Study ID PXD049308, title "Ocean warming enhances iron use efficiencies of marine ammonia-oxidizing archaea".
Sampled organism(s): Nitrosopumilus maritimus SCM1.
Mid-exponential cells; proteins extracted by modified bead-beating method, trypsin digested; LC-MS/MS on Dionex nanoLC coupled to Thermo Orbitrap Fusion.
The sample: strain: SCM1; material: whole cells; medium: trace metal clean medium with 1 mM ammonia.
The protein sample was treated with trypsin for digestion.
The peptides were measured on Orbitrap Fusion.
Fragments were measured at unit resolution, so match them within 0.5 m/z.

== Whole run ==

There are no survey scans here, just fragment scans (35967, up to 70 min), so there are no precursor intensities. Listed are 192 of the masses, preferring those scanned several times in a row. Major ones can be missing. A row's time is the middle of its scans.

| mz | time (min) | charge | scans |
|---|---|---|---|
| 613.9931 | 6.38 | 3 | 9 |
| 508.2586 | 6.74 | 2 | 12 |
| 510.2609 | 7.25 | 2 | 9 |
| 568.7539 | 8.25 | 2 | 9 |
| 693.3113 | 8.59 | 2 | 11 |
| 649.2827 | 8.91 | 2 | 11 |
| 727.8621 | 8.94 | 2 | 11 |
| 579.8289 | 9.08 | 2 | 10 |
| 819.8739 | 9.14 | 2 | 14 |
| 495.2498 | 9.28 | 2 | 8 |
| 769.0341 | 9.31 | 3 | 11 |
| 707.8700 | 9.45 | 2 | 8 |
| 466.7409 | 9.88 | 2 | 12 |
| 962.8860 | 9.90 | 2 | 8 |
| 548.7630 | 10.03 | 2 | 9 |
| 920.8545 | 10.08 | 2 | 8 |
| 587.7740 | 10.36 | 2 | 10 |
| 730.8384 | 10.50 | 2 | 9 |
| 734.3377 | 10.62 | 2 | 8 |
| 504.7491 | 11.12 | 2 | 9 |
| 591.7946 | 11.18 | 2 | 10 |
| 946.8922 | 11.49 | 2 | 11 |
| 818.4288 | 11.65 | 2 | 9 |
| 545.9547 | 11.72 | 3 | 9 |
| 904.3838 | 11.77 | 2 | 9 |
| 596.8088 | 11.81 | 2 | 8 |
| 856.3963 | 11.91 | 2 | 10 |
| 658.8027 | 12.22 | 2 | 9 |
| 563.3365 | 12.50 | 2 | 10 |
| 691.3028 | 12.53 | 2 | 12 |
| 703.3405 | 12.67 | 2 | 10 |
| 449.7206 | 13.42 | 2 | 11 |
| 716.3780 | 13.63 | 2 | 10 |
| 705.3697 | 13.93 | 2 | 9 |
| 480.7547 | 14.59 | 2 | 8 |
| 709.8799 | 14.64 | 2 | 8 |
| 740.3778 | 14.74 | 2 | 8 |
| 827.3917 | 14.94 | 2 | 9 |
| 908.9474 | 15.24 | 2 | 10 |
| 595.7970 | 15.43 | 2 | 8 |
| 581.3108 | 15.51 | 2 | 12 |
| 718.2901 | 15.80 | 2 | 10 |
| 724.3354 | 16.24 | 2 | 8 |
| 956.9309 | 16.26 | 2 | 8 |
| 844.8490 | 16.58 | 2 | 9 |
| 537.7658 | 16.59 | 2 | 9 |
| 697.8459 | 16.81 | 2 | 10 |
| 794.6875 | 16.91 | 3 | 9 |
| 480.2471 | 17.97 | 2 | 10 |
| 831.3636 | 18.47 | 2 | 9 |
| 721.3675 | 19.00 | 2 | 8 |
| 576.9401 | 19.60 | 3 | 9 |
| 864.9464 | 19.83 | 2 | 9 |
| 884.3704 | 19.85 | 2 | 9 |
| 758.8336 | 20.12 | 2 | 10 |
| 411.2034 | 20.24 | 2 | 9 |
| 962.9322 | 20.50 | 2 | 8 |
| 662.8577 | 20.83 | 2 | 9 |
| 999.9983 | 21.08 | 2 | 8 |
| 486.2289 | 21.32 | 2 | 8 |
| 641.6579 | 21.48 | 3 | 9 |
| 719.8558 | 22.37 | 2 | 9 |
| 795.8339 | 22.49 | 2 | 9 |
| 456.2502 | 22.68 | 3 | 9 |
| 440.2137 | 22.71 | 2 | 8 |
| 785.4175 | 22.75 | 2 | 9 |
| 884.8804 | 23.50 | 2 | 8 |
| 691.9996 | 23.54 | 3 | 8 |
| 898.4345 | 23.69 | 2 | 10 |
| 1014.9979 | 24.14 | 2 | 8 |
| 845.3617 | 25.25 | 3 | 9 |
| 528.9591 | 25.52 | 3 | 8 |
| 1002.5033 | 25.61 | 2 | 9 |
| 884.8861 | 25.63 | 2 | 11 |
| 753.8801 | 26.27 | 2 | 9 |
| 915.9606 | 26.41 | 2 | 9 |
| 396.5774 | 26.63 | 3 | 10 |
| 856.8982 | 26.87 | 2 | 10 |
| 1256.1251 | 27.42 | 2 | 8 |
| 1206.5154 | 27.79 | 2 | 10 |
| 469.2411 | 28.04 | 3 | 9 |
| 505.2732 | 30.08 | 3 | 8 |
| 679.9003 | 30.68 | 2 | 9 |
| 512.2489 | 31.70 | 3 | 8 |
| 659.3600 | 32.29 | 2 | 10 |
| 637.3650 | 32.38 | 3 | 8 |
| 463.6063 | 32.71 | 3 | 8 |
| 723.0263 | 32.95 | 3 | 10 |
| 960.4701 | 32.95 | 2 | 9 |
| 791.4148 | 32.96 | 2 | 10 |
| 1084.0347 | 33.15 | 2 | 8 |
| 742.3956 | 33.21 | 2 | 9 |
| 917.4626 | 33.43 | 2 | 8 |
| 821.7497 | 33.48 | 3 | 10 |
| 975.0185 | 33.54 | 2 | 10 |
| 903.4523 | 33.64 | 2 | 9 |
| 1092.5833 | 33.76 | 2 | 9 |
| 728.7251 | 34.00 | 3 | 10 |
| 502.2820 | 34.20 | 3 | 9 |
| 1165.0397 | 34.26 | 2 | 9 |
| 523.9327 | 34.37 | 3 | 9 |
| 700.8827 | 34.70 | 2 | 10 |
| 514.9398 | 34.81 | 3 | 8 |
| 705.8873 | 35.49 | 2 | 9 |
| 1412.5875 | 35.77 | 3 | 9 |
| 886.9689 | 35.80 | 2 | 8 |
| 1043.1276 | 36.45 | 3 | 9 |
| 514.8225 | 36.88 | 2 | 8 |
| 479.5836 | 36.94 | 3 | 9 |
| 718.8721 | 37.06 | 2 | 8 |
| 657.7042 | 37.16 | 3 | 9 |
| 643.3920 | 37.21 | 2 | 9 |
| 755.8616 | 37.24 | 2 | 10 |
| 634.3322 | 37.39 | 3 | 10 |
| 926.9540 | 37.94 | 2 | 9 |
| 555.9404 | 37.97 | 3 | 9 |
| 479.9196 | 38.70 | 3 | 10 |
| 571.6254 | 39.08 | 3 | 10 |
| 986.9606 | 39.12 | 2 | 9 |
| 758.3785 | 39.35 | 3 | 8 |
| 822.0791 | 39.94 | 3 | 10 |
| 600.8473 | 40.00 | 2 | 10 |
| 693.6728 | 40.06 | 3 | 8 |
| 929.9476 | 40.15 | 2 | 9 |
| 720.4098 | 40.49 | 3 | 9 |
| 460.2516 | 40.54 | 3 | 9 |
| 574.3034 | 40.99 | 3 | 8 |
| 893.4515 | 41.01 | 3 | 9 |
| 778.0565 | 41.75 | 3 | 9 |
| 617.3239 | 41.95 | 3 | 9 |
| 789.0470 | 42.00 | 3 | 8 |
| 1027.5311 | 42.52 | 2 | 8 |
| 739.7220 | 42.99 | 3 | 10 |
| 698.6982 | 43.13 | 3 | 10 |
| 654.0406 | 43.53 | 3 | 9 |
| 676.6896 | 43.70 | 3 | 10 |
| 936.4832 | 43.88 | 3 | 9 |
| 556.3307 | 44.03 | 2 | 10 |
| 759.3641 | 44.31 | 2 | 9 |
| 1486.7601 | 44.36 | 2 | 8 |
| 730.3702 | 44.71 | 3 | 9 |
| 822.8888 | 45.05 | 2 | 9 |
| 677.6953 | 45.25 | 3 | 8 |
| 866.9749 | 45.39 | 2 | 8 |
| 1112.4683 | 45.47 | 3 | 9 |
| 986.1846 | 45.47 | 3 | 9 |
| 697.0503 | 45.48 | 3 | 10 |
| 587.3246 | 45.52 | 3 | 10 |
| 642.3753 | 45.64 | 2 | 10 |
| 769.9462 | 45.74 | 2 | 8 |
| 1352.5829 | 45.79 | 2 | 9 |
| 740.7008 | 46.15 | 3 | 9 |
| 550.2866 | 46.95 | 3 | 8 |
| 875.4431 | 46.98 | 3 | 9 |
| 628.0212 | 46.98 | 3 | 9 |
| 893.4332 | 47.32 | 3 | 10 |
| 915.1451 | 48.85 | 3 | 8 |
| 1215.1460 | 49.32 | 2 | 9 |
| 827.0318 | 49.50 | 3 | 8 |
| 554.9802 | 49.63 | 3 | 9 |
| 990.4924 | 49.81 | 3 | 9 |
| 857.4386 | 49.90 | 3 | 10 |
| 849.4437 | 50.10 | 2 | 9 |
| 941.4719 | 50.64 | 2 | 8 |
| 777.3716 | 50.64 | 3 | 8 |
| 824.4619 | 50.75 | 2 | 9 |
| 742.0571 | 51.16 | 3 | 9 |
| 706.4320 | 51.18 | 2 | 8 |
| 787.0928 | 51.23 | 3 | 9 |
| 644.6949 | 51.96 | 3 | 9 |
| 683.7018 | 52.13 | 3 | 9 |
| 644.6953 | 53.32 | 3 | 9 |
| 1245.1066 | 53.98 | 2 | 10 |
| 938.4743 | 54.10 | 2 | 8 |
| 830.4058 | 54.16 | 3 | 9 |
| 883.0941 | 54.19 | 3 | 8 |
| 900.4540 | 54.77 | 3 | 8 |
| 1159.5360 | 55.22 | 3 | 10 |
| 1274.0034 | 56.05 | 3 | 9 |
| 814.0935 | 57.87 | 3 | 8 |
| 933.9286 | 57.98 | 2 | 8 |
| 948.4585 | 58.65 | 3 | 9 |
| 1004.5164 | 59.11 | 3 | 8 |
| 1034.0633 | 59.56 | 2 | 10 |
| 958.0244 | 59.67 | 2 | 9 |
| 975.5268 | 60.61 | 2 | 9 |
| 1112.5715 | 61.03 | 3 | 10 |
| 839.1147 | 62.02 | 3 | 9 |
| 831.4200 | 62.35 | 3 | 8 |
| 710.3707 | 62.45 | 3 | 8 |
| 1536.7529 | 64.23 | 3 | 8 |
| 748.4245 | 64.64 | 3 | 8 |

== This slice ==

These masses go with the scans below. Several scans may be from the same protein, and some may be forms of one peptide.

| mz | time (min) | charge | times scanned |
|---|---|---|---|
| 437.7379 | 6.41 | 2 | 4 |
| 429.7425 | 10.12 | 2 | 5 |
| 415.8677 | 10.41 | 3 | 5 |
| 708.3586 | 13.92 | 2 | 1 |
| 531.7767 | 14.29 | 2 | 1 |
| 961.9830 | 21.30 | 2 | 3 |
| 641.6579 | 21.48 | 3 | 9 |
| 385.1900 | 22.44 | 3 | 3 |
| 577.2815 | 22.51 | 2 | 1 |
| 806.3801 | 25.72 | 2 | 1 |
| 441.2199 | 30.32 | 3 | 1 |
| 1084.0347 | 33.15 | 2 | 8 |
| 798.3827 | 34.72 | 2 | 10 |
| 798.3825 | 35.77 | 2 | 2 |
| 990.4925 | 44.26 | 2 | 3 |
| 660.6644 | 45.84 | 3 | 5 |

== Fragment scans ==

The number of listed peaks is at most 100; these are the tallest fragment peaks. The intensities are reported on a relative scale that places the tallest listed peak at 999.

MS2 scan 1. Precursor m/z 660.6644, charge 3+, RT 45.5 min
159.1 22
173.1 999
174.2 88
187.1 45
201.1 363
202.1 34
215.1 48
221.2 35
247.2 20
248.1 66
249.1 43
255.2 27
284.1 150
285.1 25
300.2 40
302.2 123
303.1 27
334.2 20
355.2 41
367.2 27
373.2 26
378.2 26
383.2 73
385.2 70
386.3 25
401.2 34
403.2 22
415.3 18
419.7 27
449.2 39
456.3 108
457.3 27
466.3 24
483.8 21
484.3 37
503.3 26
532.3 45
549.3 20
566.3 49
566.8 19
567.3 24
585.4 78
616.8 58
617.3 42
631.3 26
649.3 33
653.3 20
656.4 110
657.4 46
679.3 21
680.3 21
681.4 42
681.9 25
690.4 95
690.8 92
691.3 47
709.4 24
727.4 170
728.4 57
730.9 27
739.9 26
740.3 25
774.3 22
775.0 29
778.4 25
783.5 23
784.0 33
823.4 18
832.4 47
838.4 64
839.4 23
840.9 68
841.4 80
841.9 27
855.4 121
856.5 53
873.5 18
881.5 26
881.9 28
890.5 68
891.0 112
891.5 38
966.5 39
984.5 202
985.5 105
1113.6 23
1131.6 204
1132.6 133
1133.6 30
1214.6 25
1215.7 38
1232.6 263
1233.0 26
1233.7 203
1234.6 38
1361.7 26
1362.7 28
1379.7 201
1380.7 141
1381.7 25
Rank 1: SIVDSVFTFEQAAEAHTK, very strong
Explained peaks: 173.1 a2; 201.1 b2; 248.1 y2; 300.2 b3; 367.2 y3-18; 385.2 y3; 386.3 y3 M+1; 415.3 b4; 456.3 y4; 457.3 y4 M+1; 566.3 y10^2+; 585.4 y5; 616.8 y11^2+; 656.4 y6; 657.4 y6 M+1; 690.4 y12^2+; 727.4 y7; 728.4 y7 M+1; 739.9 y13^2+; 783.5 y14^2+; 838.4 y8-17; 839.4 y8-17 M+1; 840.9 y15^2+; 855.4 y8; 856.5 y8 M+1; 890.5 y16^2+; 966.5 y9-18; 984.5 y9; 985.5 y9 M+1; 1113.6 y10-18; 1131.6 y10; 1132.6 y10 M+1; 1214.6 y11-18; 1232.6 y11; 1361.7 y12-18; 1379.7 y12; 1380.7 y12 M+1

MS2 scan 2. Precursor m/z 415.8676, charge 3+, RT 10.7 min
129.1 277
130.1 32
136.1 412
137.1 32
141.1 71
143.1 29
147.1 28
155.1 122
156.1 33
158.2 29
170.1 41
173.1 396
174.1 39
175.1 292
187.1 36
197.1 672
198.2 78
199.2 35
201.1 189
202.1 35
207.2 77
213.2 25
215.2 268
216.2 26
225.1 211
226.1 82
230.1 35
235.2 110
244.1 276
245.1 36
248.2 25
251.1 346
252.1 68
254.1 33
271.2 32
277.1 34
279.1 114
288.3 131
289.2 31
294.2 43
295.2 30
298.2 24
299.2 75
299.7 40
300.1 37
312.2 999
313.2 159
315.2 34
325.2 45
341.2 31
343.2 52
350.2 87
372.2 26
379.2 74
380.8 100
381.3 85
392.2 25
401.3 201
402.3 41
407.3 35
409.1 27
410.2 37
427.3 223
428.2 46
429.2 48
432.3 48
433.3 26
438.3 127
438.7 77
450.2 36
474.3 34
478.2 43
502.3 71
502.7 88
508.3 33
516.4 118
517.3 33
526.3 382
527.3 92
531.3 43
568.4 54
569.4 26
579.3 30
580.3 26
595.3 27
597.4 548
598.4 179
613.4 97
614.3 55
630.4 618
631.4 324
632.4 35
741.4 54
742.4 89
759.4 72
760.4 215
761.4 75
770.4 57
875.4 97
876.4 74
Rank 1: ELGADYAVDHR, very strong
Explained peaks: 136.1 immonium Y; 175.1 y1; 215.2 a2; 225.1 b2-18; 294.2 y2-18; 299.2 y5^2+; 312.2 y2; 380.8 y6^2+; 401.3 b8-18^2+; 427.3 y3; 428.2 y3 M+1; 438.3 y7^2+; 502.7 y9^2+; 508.3 y4-18; 526.3 y4; 527.3 y4 M+1; 597.4 y5; 598.4 y5 M+1; 742.4 y6-18; 760.4 y6; 761.4 y6 M+1; 875.4 y7

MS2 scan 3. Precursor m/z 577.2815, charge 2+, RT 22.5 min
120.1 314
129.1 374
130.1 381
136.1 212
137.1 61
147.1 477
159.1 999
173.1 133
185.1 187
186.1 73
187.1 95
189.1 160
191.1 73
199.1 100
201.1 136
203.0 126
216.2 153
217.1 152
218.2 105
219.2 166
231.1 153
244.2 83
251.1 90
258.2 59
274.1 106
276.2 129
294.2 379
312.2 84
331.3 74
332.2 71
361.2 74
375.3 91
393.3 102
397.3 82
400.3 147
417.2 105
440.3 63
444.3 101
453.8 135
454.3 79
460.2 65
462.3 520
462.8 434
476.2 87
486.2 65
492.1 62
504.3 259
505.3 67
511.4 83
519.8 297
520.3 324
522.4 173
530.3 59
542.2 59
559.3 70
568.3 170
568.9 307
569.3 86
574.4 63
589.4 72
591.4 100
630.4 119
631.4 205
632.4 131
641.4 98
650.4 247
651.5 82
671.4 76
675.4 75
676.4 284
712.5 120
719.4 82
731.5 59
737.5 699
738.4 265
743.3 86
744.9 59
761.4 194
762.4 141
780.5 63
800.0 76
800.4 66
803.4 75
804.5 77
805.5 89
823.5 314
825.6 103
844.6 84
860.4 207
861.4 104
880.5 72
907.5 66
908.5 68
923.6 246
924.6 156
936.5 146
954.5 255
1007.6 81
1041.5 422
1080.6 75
Rank 1: DDWSKEVFK, very strong
Explained peaks: 120.1 immonium F; 129.1 y1-18; 130.1 y1-17; 147.1 y1; 159.1 immonium W; 203.0 a2; 231.1 b2; 294.2 y2; 375.3 y3-18; 393.3 y3; 417.2 b3; 462.3 y7^2+; 476.2 a4; 486.2 b4-18; 519.8 y8^2+; 522.4 y4; 568.3 precursor-18^2+; 650.4 y5; 651.5 y5 M+1; 737.5 y6; 738.4 y6 M+1; 743.3 b6-18; 761.4 b6; 860.4 b7; 861.4 b7 M+1; 923.6 y7; 924.6 y7 M+1; 1007.6 b8

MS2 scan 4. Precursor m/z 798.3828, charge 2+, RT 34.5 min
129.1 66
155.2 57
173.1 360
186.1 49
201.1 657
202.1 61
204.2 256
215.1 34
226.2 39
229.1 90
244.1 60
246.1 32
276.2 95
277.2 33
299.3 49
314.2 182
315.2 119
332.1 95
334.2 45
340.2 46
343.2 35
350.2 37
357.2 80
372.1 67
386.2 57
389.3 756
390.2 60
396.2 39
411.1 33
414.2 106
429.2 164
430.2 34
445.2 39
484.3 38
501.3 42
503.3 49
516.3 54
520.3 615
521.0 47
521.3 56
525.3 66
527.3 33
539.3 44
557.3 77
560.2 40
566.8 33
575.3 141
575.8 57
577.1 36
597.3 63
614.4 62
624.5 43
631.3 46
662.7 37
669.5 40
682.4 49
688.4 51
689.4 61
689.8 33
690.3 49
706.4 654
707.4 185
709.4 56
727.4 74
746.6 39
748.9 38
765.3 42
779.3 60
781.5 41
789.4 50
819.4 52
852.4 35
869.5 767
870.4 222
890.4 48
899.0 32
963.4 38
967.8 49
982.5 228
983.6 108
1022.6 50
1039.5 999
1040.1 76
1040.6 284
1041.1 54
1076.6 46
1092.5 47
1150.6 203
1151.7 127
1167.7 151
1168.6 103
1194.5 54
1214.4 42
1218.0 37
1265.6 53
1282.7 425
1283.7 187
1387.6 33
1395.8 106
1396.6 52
Rank 1: AELDQGLYWMGQGK, very strong
Explained peaks: 129.1 y1-18; 173.1 a2; 186.1 y2-18; 201.1 b2; 204.2 y2; 314.2 b3; 332.1 y3; 389.3 y4; 390.2 y4 M+1; 411.1 b4-18; 429.2 b4; 430.2 b4 M+1; 503.3 y5-17; 520.3 y5; 539.3 b5-18; 557.3 b5; 597.3 b6-17; 614.4 b6; 688.4 y6-18; 706.4 y6; 707.4 y6 M+1; 709.4 b7-18; 727.4 b7; 789.4 precursor-18^2+; 852.4 y7-17; 869.5 y7; 870.4 y7 M+1; 890.4 b8; 982.5 y8; 983.6 y8 M+1; 1022.6 y9-17; 1039.5 y9; 1076.6 b9; 1150.6 y10-17; 1151.7 y10-17 M+1; 1167.7 y10; 1168.6 y10 M+1; 1265.6 y11-17; 1282.7 y11; 1283.7 y11 M+1; 1395.8 y12; 1396.6 y12 M+1

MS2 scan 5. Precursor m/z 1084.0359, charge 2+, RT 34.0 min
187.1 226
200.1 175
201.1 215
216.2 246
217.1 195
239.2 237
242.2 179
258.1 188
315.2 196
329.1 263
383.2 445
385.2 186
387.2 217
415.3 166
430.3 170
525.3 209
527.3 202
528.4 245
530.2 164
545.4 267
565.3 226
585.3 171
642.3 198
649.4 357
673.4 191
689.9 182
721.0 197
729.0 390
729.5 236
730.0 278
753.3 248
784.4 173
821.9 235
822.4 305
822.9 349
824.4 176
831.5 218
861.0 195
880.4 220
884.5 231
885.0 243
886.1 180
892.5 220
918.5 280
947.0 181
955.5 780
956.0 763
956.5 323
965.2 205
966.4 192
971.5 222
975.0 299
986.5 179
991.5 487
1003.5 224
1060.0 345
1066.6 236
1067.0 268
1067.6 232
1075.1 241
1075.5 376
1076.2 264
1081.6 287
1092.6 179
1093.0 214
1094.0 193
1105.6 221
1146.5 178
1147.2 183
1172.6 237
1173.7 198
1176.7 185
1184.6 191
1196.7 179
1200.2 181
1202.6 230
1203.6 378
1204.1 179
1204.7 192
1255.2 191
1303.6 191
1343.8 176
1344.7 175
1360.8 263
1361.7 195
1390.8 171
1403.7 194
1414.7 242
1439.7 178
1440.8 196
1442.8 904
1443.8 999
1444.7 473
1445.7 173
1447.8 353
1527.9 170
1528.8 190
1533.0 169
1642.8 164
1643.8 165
Rank 1: GEAPGIDLAFDHIGQTHFNK, very strong
Explained peaks: 187.1 b2; 258.1 b3; 525.3 b6; 527.3 y4-18; 545.4 y4; 753.3 b8; 821.9 y14^2+; 824.4 b9; 831.5 y7; 955.5 y17^2+; 971.5 b10; 991.5 y18^2+; 1075.1 precursor-18^2+; 1081.6 y9; 1196.7 y10; 1343.8 y11; 1344.7 y11 M+1; 1414.7 y12; 1527.9 y13; 1528.8 y13 M+1; 1642.8 y14; 1643.8 y14 M+1

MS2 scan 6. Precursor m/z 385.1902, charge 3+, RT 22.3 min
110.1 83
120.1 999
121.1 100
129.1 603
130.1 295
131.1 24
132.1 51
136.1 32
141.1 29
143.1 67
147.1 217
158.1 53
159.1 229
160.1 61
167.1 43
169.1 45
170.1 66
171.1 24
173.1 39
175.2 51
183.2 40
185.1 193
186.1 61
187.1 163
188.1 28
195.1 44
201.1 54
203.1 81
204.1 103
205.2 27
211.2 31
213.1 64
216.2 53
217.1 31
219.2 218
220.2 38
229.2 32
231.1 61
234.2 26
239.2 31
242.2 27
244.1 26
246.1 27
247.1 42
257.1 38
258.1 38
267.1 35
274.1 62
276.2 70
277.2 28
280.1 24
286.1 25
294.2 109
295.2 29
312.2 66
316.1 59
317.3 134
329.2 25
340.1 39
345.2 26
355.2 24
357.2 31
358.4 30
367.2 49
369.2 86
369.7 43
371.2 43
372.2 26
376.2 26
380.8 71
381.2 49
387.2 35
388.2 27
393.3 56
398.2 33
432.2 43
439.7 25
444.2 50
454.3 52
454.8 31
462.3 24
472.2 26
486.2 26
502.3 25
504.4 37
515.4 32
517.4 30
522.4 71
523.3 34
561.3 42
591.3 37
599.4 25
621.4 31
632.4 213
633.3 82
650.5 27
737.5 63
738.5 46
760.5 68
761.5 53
The same neutral mass as scan 3, at another charge and at about the same time. Recurring here: scan 3's b2, y1, y2, y3, y4, y5 and y6.
Rank 1: DDWSKEVFK, very strong
Explained peaks: 120.1 immonium F; 129.1 y1-18; 147.1 y1; 159.1 immonium W; 203.1 a2; 231.1 b2; 294.2 y2; 369.2 y6^2+; 393.3 y3; 522.4 y4; 632.4 b5; 633.3 b5 M+1; 650.5 y5; 737.5 y6

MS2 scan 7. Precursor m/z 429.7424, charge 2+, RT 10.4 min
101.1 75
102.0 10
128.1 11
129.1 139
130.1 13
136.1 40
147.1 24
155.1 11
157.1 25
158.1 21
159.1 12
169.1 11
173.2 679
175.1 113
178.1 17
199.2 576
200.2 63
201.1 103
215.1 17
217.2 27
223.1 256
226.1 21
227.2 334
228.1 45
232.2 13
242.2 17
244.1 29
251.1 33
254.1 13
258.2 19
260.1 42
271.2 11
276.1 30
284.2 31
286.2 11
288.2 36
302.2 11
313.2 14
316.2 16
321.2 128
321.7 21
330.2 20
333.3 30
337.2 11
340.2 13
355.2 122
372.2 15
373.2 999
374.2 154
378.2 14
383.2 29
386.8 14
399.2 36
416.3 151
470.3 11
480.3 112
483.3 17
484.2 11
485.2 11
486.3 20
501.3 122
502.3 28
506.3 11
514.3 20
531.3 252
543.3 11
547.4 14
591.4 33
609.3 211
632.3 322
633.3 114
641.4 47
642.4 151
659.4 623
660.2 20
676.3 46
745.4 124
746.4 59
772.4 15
Rank 1: IIMKPEGA, very strong
Explained peaks: 129.1 y2-18; 147.1 y2; 199.2 a2; 227.2 b2; 251.1 y5^2+; 276.1 y3; 330.2 a3; 355.2 y4-18; 373.2 y4; 374.2 y4 M+1; 501.3 y5; 502.3 y5 M+1; 632.3 y6; 633.3 y6 M+1; 745.4 y7; 746.4 y7 M+1

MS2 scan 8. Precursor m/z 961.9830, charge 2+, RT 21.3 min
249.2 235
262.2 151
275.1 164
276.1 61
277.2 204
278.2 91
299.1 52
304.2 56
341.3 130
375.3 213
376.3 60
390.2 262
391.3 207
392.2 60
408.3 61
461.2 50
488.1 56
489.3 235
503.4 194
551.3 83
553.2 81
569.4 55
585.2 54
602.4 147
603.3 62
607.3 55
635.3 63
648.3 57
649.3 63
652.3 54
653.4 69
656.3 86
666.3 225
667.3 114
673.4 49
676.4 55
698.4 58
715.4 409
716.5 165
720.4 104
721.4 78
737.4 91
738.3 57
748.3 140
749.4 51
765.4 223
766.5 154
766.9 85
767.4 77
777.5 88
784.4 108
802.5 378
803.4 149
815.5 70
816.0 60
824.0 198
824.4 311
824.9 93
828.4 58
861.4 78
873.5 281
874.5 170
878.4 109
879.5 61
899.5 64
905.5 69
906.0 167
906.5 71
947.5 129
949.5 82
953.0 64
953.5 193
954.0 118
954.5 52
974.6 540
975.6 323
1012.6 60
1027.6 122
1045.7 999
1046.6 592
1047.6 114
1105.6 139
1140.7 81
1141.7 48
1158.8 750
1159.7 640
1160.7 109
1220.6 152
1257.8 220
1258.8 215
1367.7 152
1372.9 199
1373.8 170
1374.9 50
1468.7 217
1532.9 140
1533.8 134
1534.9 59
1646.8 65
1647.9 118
Rank 1: LYNC[+57.0215]DVIATASPDKLDK, very strong
Explained peaks: 249.2 a2; 262.2 y2; 277.2 b2; 375.3 y3; 376.3 y3 M+1; 391.3 b3; 392.2 b3 M+1; 503.4 y4; 551.3 b4; 648.3 b5-18; 649.3 b5-17; 666.3 b5; 667.3 b5 M+1; 698.4 y6-17; 715.4 y6; 716.5 y6 M+1; 737.4 a6; 748.3 b6-17; 749.4 b6-17 M+1; 765.4 b6; 766.9 y14^2+; 784.4 y7-18; 802.5 y7; 803.4 y7 M+1; 824.0 y15^2+; 861.4 b7-17; 873.5 y8; 874.5 y8 M+1; 878.4 b7; 879.5 b7 M+1; 905.5 y16^2+; 949.5 b8; 953.0 precursor-18^2+; 974.6 y9; 975.6 y9 M+1; 1027.6 y10-18; 1045.7 y10; 1046.6 y10 M+1; 1140.7 y11-18; 1158.8 y11; 1159.7 y11 M+1; 1257.8 y12; 1258.8 y12 M+1; 1372.9 y13; 1373.8 y13 M+1; 1532.9 y14; 1533.8 y14 M+1; 1646.8 y15

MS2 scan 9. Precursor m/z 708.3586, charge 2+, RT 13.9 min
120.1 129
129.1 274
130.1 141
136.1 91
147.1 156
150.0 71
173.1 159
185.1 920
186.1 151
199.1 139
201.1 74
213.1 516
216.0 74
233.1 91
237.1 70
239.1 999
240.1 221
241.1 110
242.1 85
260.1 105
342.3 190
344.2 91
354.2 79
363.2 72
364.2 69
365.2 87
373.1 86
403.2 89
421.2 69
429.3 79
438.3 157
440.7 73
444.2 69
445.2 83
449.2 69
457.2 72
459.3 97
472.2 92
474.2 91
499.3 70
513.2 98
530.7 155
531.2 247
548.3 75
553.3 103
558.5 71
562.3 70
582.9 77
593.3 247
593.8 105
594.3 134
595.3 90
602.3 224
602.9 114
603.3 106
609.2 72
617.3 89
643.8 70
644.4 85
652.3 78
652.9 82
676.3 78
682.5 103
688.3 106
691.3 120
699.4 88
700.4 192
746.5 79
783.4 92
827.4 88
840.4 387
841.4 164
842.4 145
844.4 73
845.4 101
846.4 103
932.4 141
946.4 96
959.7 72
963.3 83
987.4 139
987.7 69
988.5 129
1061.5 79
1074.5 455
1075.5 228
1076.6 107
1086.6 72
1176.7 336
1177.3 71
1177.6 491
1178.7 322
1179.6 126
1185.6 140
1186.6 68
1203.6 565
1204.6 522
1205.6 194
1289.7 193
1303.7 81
Rank 1: LVESFGTEDYKK, very strong
Explained peaks: 120.1 immonium F; 129.1 y1-18; 136.1 immonium Y; 147.1 y1; 185.1 a2; 213.1 b2; 342.3 b3; 429.3 b4; 438.3 y3; 548.3 a5; 553.3 y4; 602.3 y10^2+; 682.5 y5; 699.4 precursor-18^2+; 783.4 y6; 840.4 y7; 841.4 y7 M+1; 845.4 b8-18; 987.4 y8; 1074.5 y9; 1075.5 y9 M+1; 1185.6 y10-18; 1203.6 y10; 1204.6 y10 M+1

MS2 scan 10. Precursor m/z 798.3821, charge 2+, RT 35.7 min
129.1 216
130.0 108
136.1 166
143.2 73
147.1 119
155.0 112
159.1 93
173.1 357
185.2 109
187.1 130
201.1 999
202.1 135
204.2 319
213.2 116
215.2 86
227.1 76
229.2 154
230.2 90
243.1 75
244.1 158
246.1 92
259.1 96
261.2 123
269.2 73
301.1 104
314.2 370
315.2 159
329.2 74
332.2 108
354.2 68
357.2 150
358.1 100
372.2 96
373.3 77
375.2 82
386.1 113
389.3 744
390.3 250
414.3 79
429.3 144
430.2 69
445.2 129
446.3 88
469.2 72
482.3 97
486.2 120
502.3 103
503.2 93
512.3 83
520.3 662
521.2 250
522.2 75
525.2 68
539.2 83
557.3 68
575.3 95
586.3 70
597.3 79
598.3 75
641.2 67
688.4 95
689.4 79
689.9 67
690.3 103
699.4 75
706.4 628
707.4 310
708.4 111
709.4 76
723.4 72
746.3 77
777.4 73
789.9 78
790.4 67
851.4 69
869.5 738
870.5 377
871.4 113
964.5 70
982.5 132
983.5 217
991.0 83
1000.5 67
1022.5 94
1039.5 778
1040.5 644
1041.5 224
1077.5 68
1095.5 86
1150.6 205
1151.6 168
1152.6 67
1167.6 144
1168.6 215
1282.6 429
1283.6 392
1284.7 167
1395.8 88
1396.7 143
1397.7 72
The same precursor as scan 4. The peaks in common include scan 4's y5, y6, y7, y8, y9, y10, y11 and y12.
Rank 1: AELDQGLYWMGQGK, very strong
Explained peaks: 129.1 y1-18; 136.1 immonium Y; 147.1 y1; 159.1 immonium W; 173.1 a2; 187.1 y2-17; 201.1 b2; 204.2 y2; 314.2 b3; 332.2 y3; 372.2 y4-17; 389.3 y4; 390.3 y4 M+1; 429.3 b4; 502.3 y5-18; 520.3 y5; 521.2 y5 M+1; 539.2 b5-18; 557.3 b5; 586.3 a6; 597.3 b6-17; 688.4 y6-18; 699.4 a7; 706.4 y6; 707.4 y6 M+1; 851.4 y7-18; 869.5 y7; 870.5 y7 M+1; 964.5 y8-18; 982.5 y8; 1022.5 y9-17; 1039.5 y9; 1040.5 y9 M+1; 1150.6 y10-17; 1151.6 y10-17 M+1; 1167.6 y10; 1282.6 y11; 1283.6 y11 M+1; 1395.8 y12

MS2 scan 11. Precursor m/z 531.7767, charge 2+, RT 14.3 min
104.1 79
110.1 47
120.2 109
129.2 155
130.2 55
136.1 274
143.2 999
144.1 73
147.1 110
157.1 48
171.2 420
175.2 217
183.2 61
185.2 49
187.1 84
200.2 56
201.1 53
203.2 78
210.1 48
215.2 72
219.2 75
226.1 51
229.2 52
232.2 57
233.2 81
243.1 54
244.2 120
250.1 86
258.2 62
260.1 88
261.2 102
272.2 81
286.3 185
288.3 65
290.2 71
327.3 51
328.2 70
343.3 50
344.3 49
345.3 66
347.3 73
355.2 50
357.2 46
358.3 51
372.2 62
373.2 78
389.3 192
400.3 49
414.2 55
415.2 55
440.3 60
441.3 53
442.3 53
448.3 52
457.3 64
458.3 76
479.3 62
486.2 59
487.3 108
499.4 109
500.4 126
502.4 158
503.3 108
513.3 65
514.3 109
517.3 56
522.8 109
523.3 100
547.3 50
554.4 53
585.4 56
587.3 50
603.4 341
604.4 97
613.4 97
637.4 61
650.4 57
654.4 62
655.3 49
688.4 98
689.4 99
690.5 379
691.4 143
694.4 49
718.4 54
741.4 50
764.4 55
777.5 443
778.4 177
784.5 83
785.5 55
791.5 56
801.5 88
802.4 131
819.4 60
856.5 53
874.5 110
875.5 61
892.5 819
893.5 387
Rank 1: GLDSSTLVDR, very strong
Explained peaks: 143.2 a2; 171.2 b2; 175.2 y1; 258.2 a3; 272.2 y2-18; 286.3 b3; 290.2 y2; 345.3 a4; 355.2 b4-18; 372.2 y3-17; 373.2 b4; 389.3 y3; 502.4 y4; 522.8 precursor-18^2+; 585.4 y5-18; 603.4 y5; 604.4 y5 M+1; 690.5 y6; 691.4 y6 M+1; 777.5 y7; 778.4 y7 M+1; 874.5 y8-18; 892.5 y8; 893.5 y8 M+1

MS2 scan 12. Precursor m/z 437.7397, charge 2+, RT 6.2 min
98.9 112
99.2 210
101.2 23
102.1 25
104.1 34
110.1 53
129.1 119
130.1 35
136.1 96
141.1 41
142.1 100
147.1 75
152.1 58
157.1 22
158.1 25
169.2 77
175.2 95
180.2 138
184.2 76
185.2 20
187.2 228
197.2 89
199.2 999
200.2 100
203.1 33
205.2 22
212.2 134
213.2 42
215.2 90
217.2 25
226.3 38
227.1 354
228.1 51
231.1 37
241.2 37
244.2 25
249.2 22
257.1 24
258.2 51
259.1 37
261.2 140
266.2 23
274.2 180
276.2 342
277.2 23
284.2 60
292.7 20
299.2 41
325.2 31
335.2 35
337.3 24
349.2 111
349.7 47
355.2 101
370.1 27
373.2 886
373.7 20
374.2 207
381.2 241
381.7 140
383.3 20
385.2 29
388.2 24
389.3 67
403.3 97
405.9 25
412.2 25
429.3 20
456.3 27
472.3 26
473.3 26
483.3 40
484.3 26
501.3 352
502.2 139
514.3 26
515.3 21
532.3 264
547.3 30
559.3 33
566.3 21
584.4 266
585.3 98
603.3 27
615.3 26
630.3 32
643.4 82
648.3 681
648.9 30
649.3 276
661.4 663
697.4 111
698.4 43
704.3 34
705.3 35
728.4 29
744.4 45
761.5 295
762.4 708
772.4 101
Relative to scan 7, the neutral mass is about 15.99 Da heavier. Recurring here: scan 7's b2, y2, y3, y4 and y5. Moved by the same mass: that scan's y6 to 648.3, y7 to 761.5.
Rank 1: IIM[+15.9949]KPEGA, very strong
Explained peaks: 129.1 y2-18; 147.1 y2; 199.2 a2; 227.1 b2; 258.2 y3-18; 276.2 y3; 355.2 y4-18; 373.2 y4; 374.2 b3; 381.2 y7^2+; 483.3 y5-18; 501.3 y5; 630.3 y6-18; 648.3 y6; 728.4 b6; 744.4 y7-17; 761.5 y7

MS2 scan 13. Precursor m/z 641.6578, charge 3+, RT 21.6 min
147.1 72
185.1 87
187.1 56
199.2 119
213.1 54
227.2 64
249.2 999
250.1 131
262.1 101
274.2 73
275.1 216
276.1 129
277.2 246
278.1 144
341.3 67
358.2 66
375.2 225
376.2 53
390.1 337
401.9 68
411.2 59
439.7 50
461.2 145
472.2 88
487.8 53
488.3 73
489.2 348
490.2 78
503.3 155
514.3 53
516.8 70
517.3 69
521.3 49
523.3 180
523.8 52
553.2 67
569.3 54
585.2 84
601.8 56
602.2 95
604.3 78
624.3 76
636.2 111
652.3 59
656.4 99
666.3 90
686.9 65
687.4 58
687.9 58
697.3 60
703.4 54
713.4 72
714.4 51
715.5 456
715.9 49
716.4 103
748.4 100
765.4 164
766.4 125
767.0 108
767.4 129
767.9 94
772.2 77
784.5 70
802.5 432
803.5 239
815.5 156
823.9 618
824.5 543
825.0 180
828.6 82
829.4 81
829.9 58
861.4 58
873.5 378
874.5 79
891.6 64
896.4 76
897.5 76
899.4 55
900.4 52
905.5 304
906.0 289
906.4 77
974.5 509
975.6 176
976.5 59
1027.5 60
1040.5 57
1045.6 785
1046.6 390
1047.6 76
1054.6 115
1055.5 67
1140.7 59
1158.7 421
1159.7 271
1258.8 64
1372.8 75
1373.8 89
The same neutral mass as scan 8, in a different charge state and at about the same time. The peaks in common include that scan's y8, y9, y10, y11, y13, y14^2+, y15^2+ and y16^2+.
Rank 1: LYNC[+57.0215]DVIATASPDKLDK, very strong
Explained peaks: 147.1 y1; 249.2 a2; 262.1 y2; 277.2 b2; 375.2 y3; 376.2 y3 M+1; 401.9 y7^2+; 487.8 y9^2+; 503.3 y4; 516.8 b9-18^2+; 523.3 y10^2+ or a4; 666.3 b5; 686.9 y13^2+; 715.5 y6; 748.4 b6-17; 765.4 b6; 767.0 y14^2+; 784.5 y7-18; 802.5 y7; 803.5 y7 M+1; 823.9 y15^2+; 861.4 b7-17; 873.5 y8; 874.5 y8 M+1; 905.5 y16^2+; 974.5 y9; 975.6 y9 M+1; 1045.6 y10; 1046.6 y10 M+1; 1140.7 y11-18; 1158.7 y11; 1159.7 y11 M+1; 1372.8 y13

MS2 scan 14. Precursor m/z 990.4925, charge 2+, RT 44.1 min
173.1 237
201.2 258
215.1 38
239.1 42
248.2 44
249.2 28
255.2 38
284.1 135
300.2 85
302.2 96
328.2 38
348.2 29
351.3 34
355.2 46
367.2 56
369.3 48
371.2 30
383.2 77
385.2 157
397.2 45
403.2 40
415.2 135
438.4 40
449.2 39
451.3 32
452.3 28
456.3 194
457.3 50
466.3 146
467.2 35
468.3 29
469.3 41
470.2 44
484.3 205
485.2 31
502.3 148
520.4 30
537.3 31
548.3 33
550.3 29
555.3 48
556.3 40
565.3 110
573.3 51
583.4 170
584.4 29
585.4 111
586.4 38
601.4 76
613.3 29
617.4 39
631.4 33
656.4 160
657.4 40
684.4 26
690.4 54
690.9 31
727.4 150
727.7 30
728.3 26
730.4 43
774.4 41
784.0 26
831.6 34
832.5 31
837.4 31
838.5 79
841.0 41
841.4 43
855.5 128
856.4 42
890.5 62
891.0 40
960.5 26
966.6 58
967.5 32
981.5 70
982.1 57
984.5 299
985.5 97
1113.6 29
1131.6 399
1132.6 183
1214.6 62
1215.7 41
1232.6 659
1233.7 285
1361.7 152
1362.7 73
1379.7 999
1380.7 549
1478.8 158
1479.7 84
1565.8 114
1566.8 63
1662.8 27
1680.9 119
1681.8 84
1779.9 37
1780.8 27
The same neutral mass as scan 1, in a different charge state. Shared peaks include scan 1's y8, y9, y10, y11, y12, y12^2+, y15^2+ and y16^2+.
Rank 1: SIVDSVFTFEQAAEAHTK, very strong
Explained peaks: 173.1 a2; 201.2 b2; 248.2 y2; 300.2 b3; 367.2 y3-18; 385.2 y3; 397.2 b4-18; 415.2 b4; 438.4 y4-18; 456.3 y4; 457.3 y4 M+1; 484.3 b5-18; 502.3 b5; 573.3 a6; 583.4 b6-18; 585.4 y5; 586.4 y5 M+1; 601.4 b6; 656.4 y6; 657.4 y6 M+1; 690.4 y12^2+; 727.4 y7; 730.4 b7-18; 831.6 b8-18; 837.4 y8-18; 838.5 y8-17; 841.0 y15^2+; 855.5 y8; 856.4 y8 M+1; 890.5 y16^2+; 966.6 y9-18; 981.5 precursor-18^2+; 984.5 y9; 985.5 y9 M+1; 1113.6 y10-18; 1131.6 y10; 1132.6 y10 M+1; 1214.6 y11-18; 1232.6 y11; 1233.7 y11 M+1; 1361.7 y12-18; 1379.7 y12; 1380.7 y12 M+1; 1478.8 y13; 1479.7 y13 M+1; 1565.8 y14; 1566.8 y14 M+1; 1662.8 y15-18; 1680.9 y15; 1681.8 y15 M+1; 1779.9 y16; 1780.8 y16 M+1

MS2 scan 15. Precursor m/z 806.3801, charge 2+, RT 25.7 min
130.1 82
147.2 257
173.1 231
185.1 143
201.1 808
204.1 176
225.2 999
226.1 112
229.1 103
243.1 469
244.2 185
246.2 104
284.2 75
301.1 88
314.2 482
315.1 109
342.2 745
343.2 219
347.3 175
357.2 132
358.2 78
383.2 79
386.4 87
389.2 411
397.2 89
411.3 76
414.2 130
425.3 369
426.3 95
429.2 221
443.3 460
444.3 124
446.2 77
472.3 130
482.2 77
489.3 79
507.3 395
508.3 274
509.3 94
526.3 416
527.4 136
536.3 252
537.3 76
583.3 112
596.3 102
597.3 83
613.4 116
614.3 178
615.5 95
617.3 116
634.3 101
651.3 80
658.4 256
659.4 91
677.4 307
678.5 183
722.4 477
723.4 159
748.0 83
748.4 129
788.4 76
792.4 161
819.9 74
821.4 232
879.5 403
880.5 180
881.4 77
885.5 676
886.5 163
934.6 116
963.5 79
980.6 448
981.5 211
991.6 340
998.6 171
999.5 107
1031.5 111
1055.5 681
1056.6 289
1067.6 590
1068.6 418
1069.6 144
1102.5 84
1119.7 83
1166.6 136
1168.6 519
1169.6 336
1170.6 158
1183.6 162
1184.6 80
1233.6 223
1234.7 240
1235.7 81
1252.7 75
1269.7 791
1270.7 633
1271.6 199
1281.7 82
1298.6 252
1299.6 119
Relative to scan 4, the neutral mass is about 15.99 Da heavier. Shared peaks include scan 4's b2, b3, b4, b6, y2 and y4. Moved by the same mass: scan 4's y5 to 536.3, y6 to 722.4, y7 to 885.5, y8 to 998.6, y9 to 1055.5.
Rank 1: AELDQGLYWM[+15.9949]GQGK, very strong
Explained peaks: 147.2 y1; 173.1 a2; 201.1 b2; 204.1 y2; 314.2 b3; 389.2 y4; 411.3 b4-18; 429.2 b4; 443.3 y7^2+; 536.3 y5; 537.3 y5 M+1; 596.3 b6-18; 614.3 b6; 615.5 b6 M+1; 722.4 y6; 723.4 y6 M+1; 885.5 y7; 886.5 y7 M+1; 998.6 y8; 999.5 y8 M+1; 1055.5 y9; 1056.6 y9 M+1; 1166.6 y10-17; 1183.6 y10; 1184.6 y10 M+1; 1252.7 a11; 1298.6 y11; 1299.6 y11 M+1

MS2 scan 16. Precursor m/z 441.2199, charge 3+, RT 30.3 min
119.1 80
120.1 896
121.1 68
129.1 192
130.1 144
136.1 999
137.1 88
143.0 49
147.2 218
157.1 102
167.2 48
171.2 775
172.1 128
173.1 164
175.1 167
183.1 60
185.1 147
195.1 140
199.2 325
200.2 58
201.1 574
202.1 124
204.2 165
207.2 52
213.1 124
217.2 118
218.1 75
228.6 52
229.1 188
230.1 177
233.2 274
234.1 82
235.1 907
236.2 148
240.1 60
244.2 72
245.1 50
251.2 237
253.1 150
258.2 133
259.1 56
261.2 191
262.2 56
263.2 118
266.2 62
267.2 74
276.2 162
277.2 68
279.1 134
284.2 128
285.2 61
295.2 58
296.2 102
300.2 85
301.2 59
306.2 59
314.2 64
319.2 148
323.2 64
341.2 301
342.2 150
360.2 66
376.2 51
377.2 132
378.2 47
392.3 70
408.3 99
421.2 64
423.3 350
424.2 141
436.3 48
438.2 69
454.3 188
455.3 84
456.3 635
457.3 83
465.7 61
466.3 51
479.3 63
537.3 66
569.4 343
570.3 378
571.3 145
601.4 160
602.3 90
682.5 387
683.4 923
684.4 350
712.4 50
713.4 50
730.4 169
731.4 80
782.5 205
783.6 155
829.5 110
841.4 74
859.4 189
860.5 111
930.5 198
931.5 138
Rank 1: YDLAEEFIGHK, very strong
Explained peaks: 120.1 immonium F; 129.1 y1-18; 136.1 immonium Y; 147.2 y1; 171.2 y3^2+; 201.1 y5^3+; 251.2 a2; 266.2 y2-18; 267.2 y2-17; 279.1 b2; 284.2 y2; 323.2 y3-18; 341.2 y3; 392.3 b3; 436.3 y4-18; 454.3 y4; 465.7 y8^2+; 601.4 y5; 712.4 y6-18; 730.4 y6; 731.4 y6 M+1; 841.4 y7-18; 859.4 y7; 860.5 y7 M+1; 930.5 y8; 931.5 y8 M+1

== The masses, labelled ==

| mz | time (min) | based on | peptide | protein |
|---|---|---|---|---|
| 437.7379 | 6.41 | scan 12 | IIM[+15.9949]KPEGA | Alcohol dehydrogenase zinc-binding domain protein (A9A640) |
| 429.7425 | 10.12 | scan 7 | IIMKPEGA | Alcohol dehydrogenase zinc-binding domain protein (A9A640) |
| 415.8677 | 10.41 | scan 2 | ELGADYAVDHR | Alcohol dehydrogenase zinc-binding domain protein (A9A640) |
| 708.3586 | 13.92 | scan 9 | LVESFGTEDYKK | Tyr recombinase domain-containing protein (A9A2N4) |
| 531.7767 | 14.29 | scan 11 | GLDSSTLVDR | Tyr recombinase domain-containing protein (A9A2N4) |
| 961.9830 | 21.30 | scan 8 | LYNC[+57.0215]DVIATASPDKLDK | Alcohol dehydrogenase zinc-binding domain protein (A9A640) |
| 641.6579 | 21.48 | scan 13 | LYNC[+57.0215]DVIATASPDKLDK | Alcohol dehydrogenase zinc-binding domain protein (A9A640) |
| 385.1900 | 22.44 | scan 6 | DDWSKEVFK | Alcohol dehydrogenase zinc-binding domain protein (A9A640) |
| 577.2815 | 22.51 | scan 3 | DDWSKEVFK | Alcohol dehydrogenase zinc-binding domain protein (A9A640) |
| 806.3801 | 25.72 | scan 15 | AELDQGLYWM[+15.9949]GQGK | Alcohol dehydrogenase zinc-binding domain protein (A9A640) |
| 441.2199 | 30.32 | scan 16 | YDLAEEFIGHK | Tyr recombinase domain-containing protein (A9A2N4) |
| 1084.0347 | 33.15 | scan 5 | GEAPGIDLAFDHIGQTHFNK | Alcohol dehydrogenase zinc-binding domain protein (A9A640) |
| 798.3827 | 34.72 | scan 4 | AELDQGLYWMGQGK | Alcohol dehydrogenase zinc-binding domain protein (A9A640) |
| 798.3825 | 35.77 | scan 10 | AELDQGLYWMGQGK | Alcohol dehydrogenase zinc-binding domain protein (A9A640) |
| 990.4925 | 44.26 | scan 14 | SIVDSVFTFEQAAEAHTK | Alcohol dehydrogenase zinc-binding domain protein (A9A640) |
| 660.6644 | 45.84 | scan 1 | SIVDSVFTFEQAAEAHTK | Alcohol dehydrogenase zinc-binding domain protein (A9A640) |

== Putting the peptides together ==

- Scans 1, 2, 3, 4, 5, 6, 7, 8, 10, 12, 13, 14 and 15: 7 peptides of Alcohol dehydrogenase zinc-binding domain protein (Nmar_1622, A9A640). These scans cover residues 195-211, 214-224, 226-234, 244-263, 308-321, 324-341 and 351-358 of its 358 residues.
- Scans 9, 11 and 16: 3 peptides of Tyr recombinase domain-containing protein (Nmar_1377, A9A2N4). These scans cover residues 272-281, 290-301 and 421-431 of its 505 residues.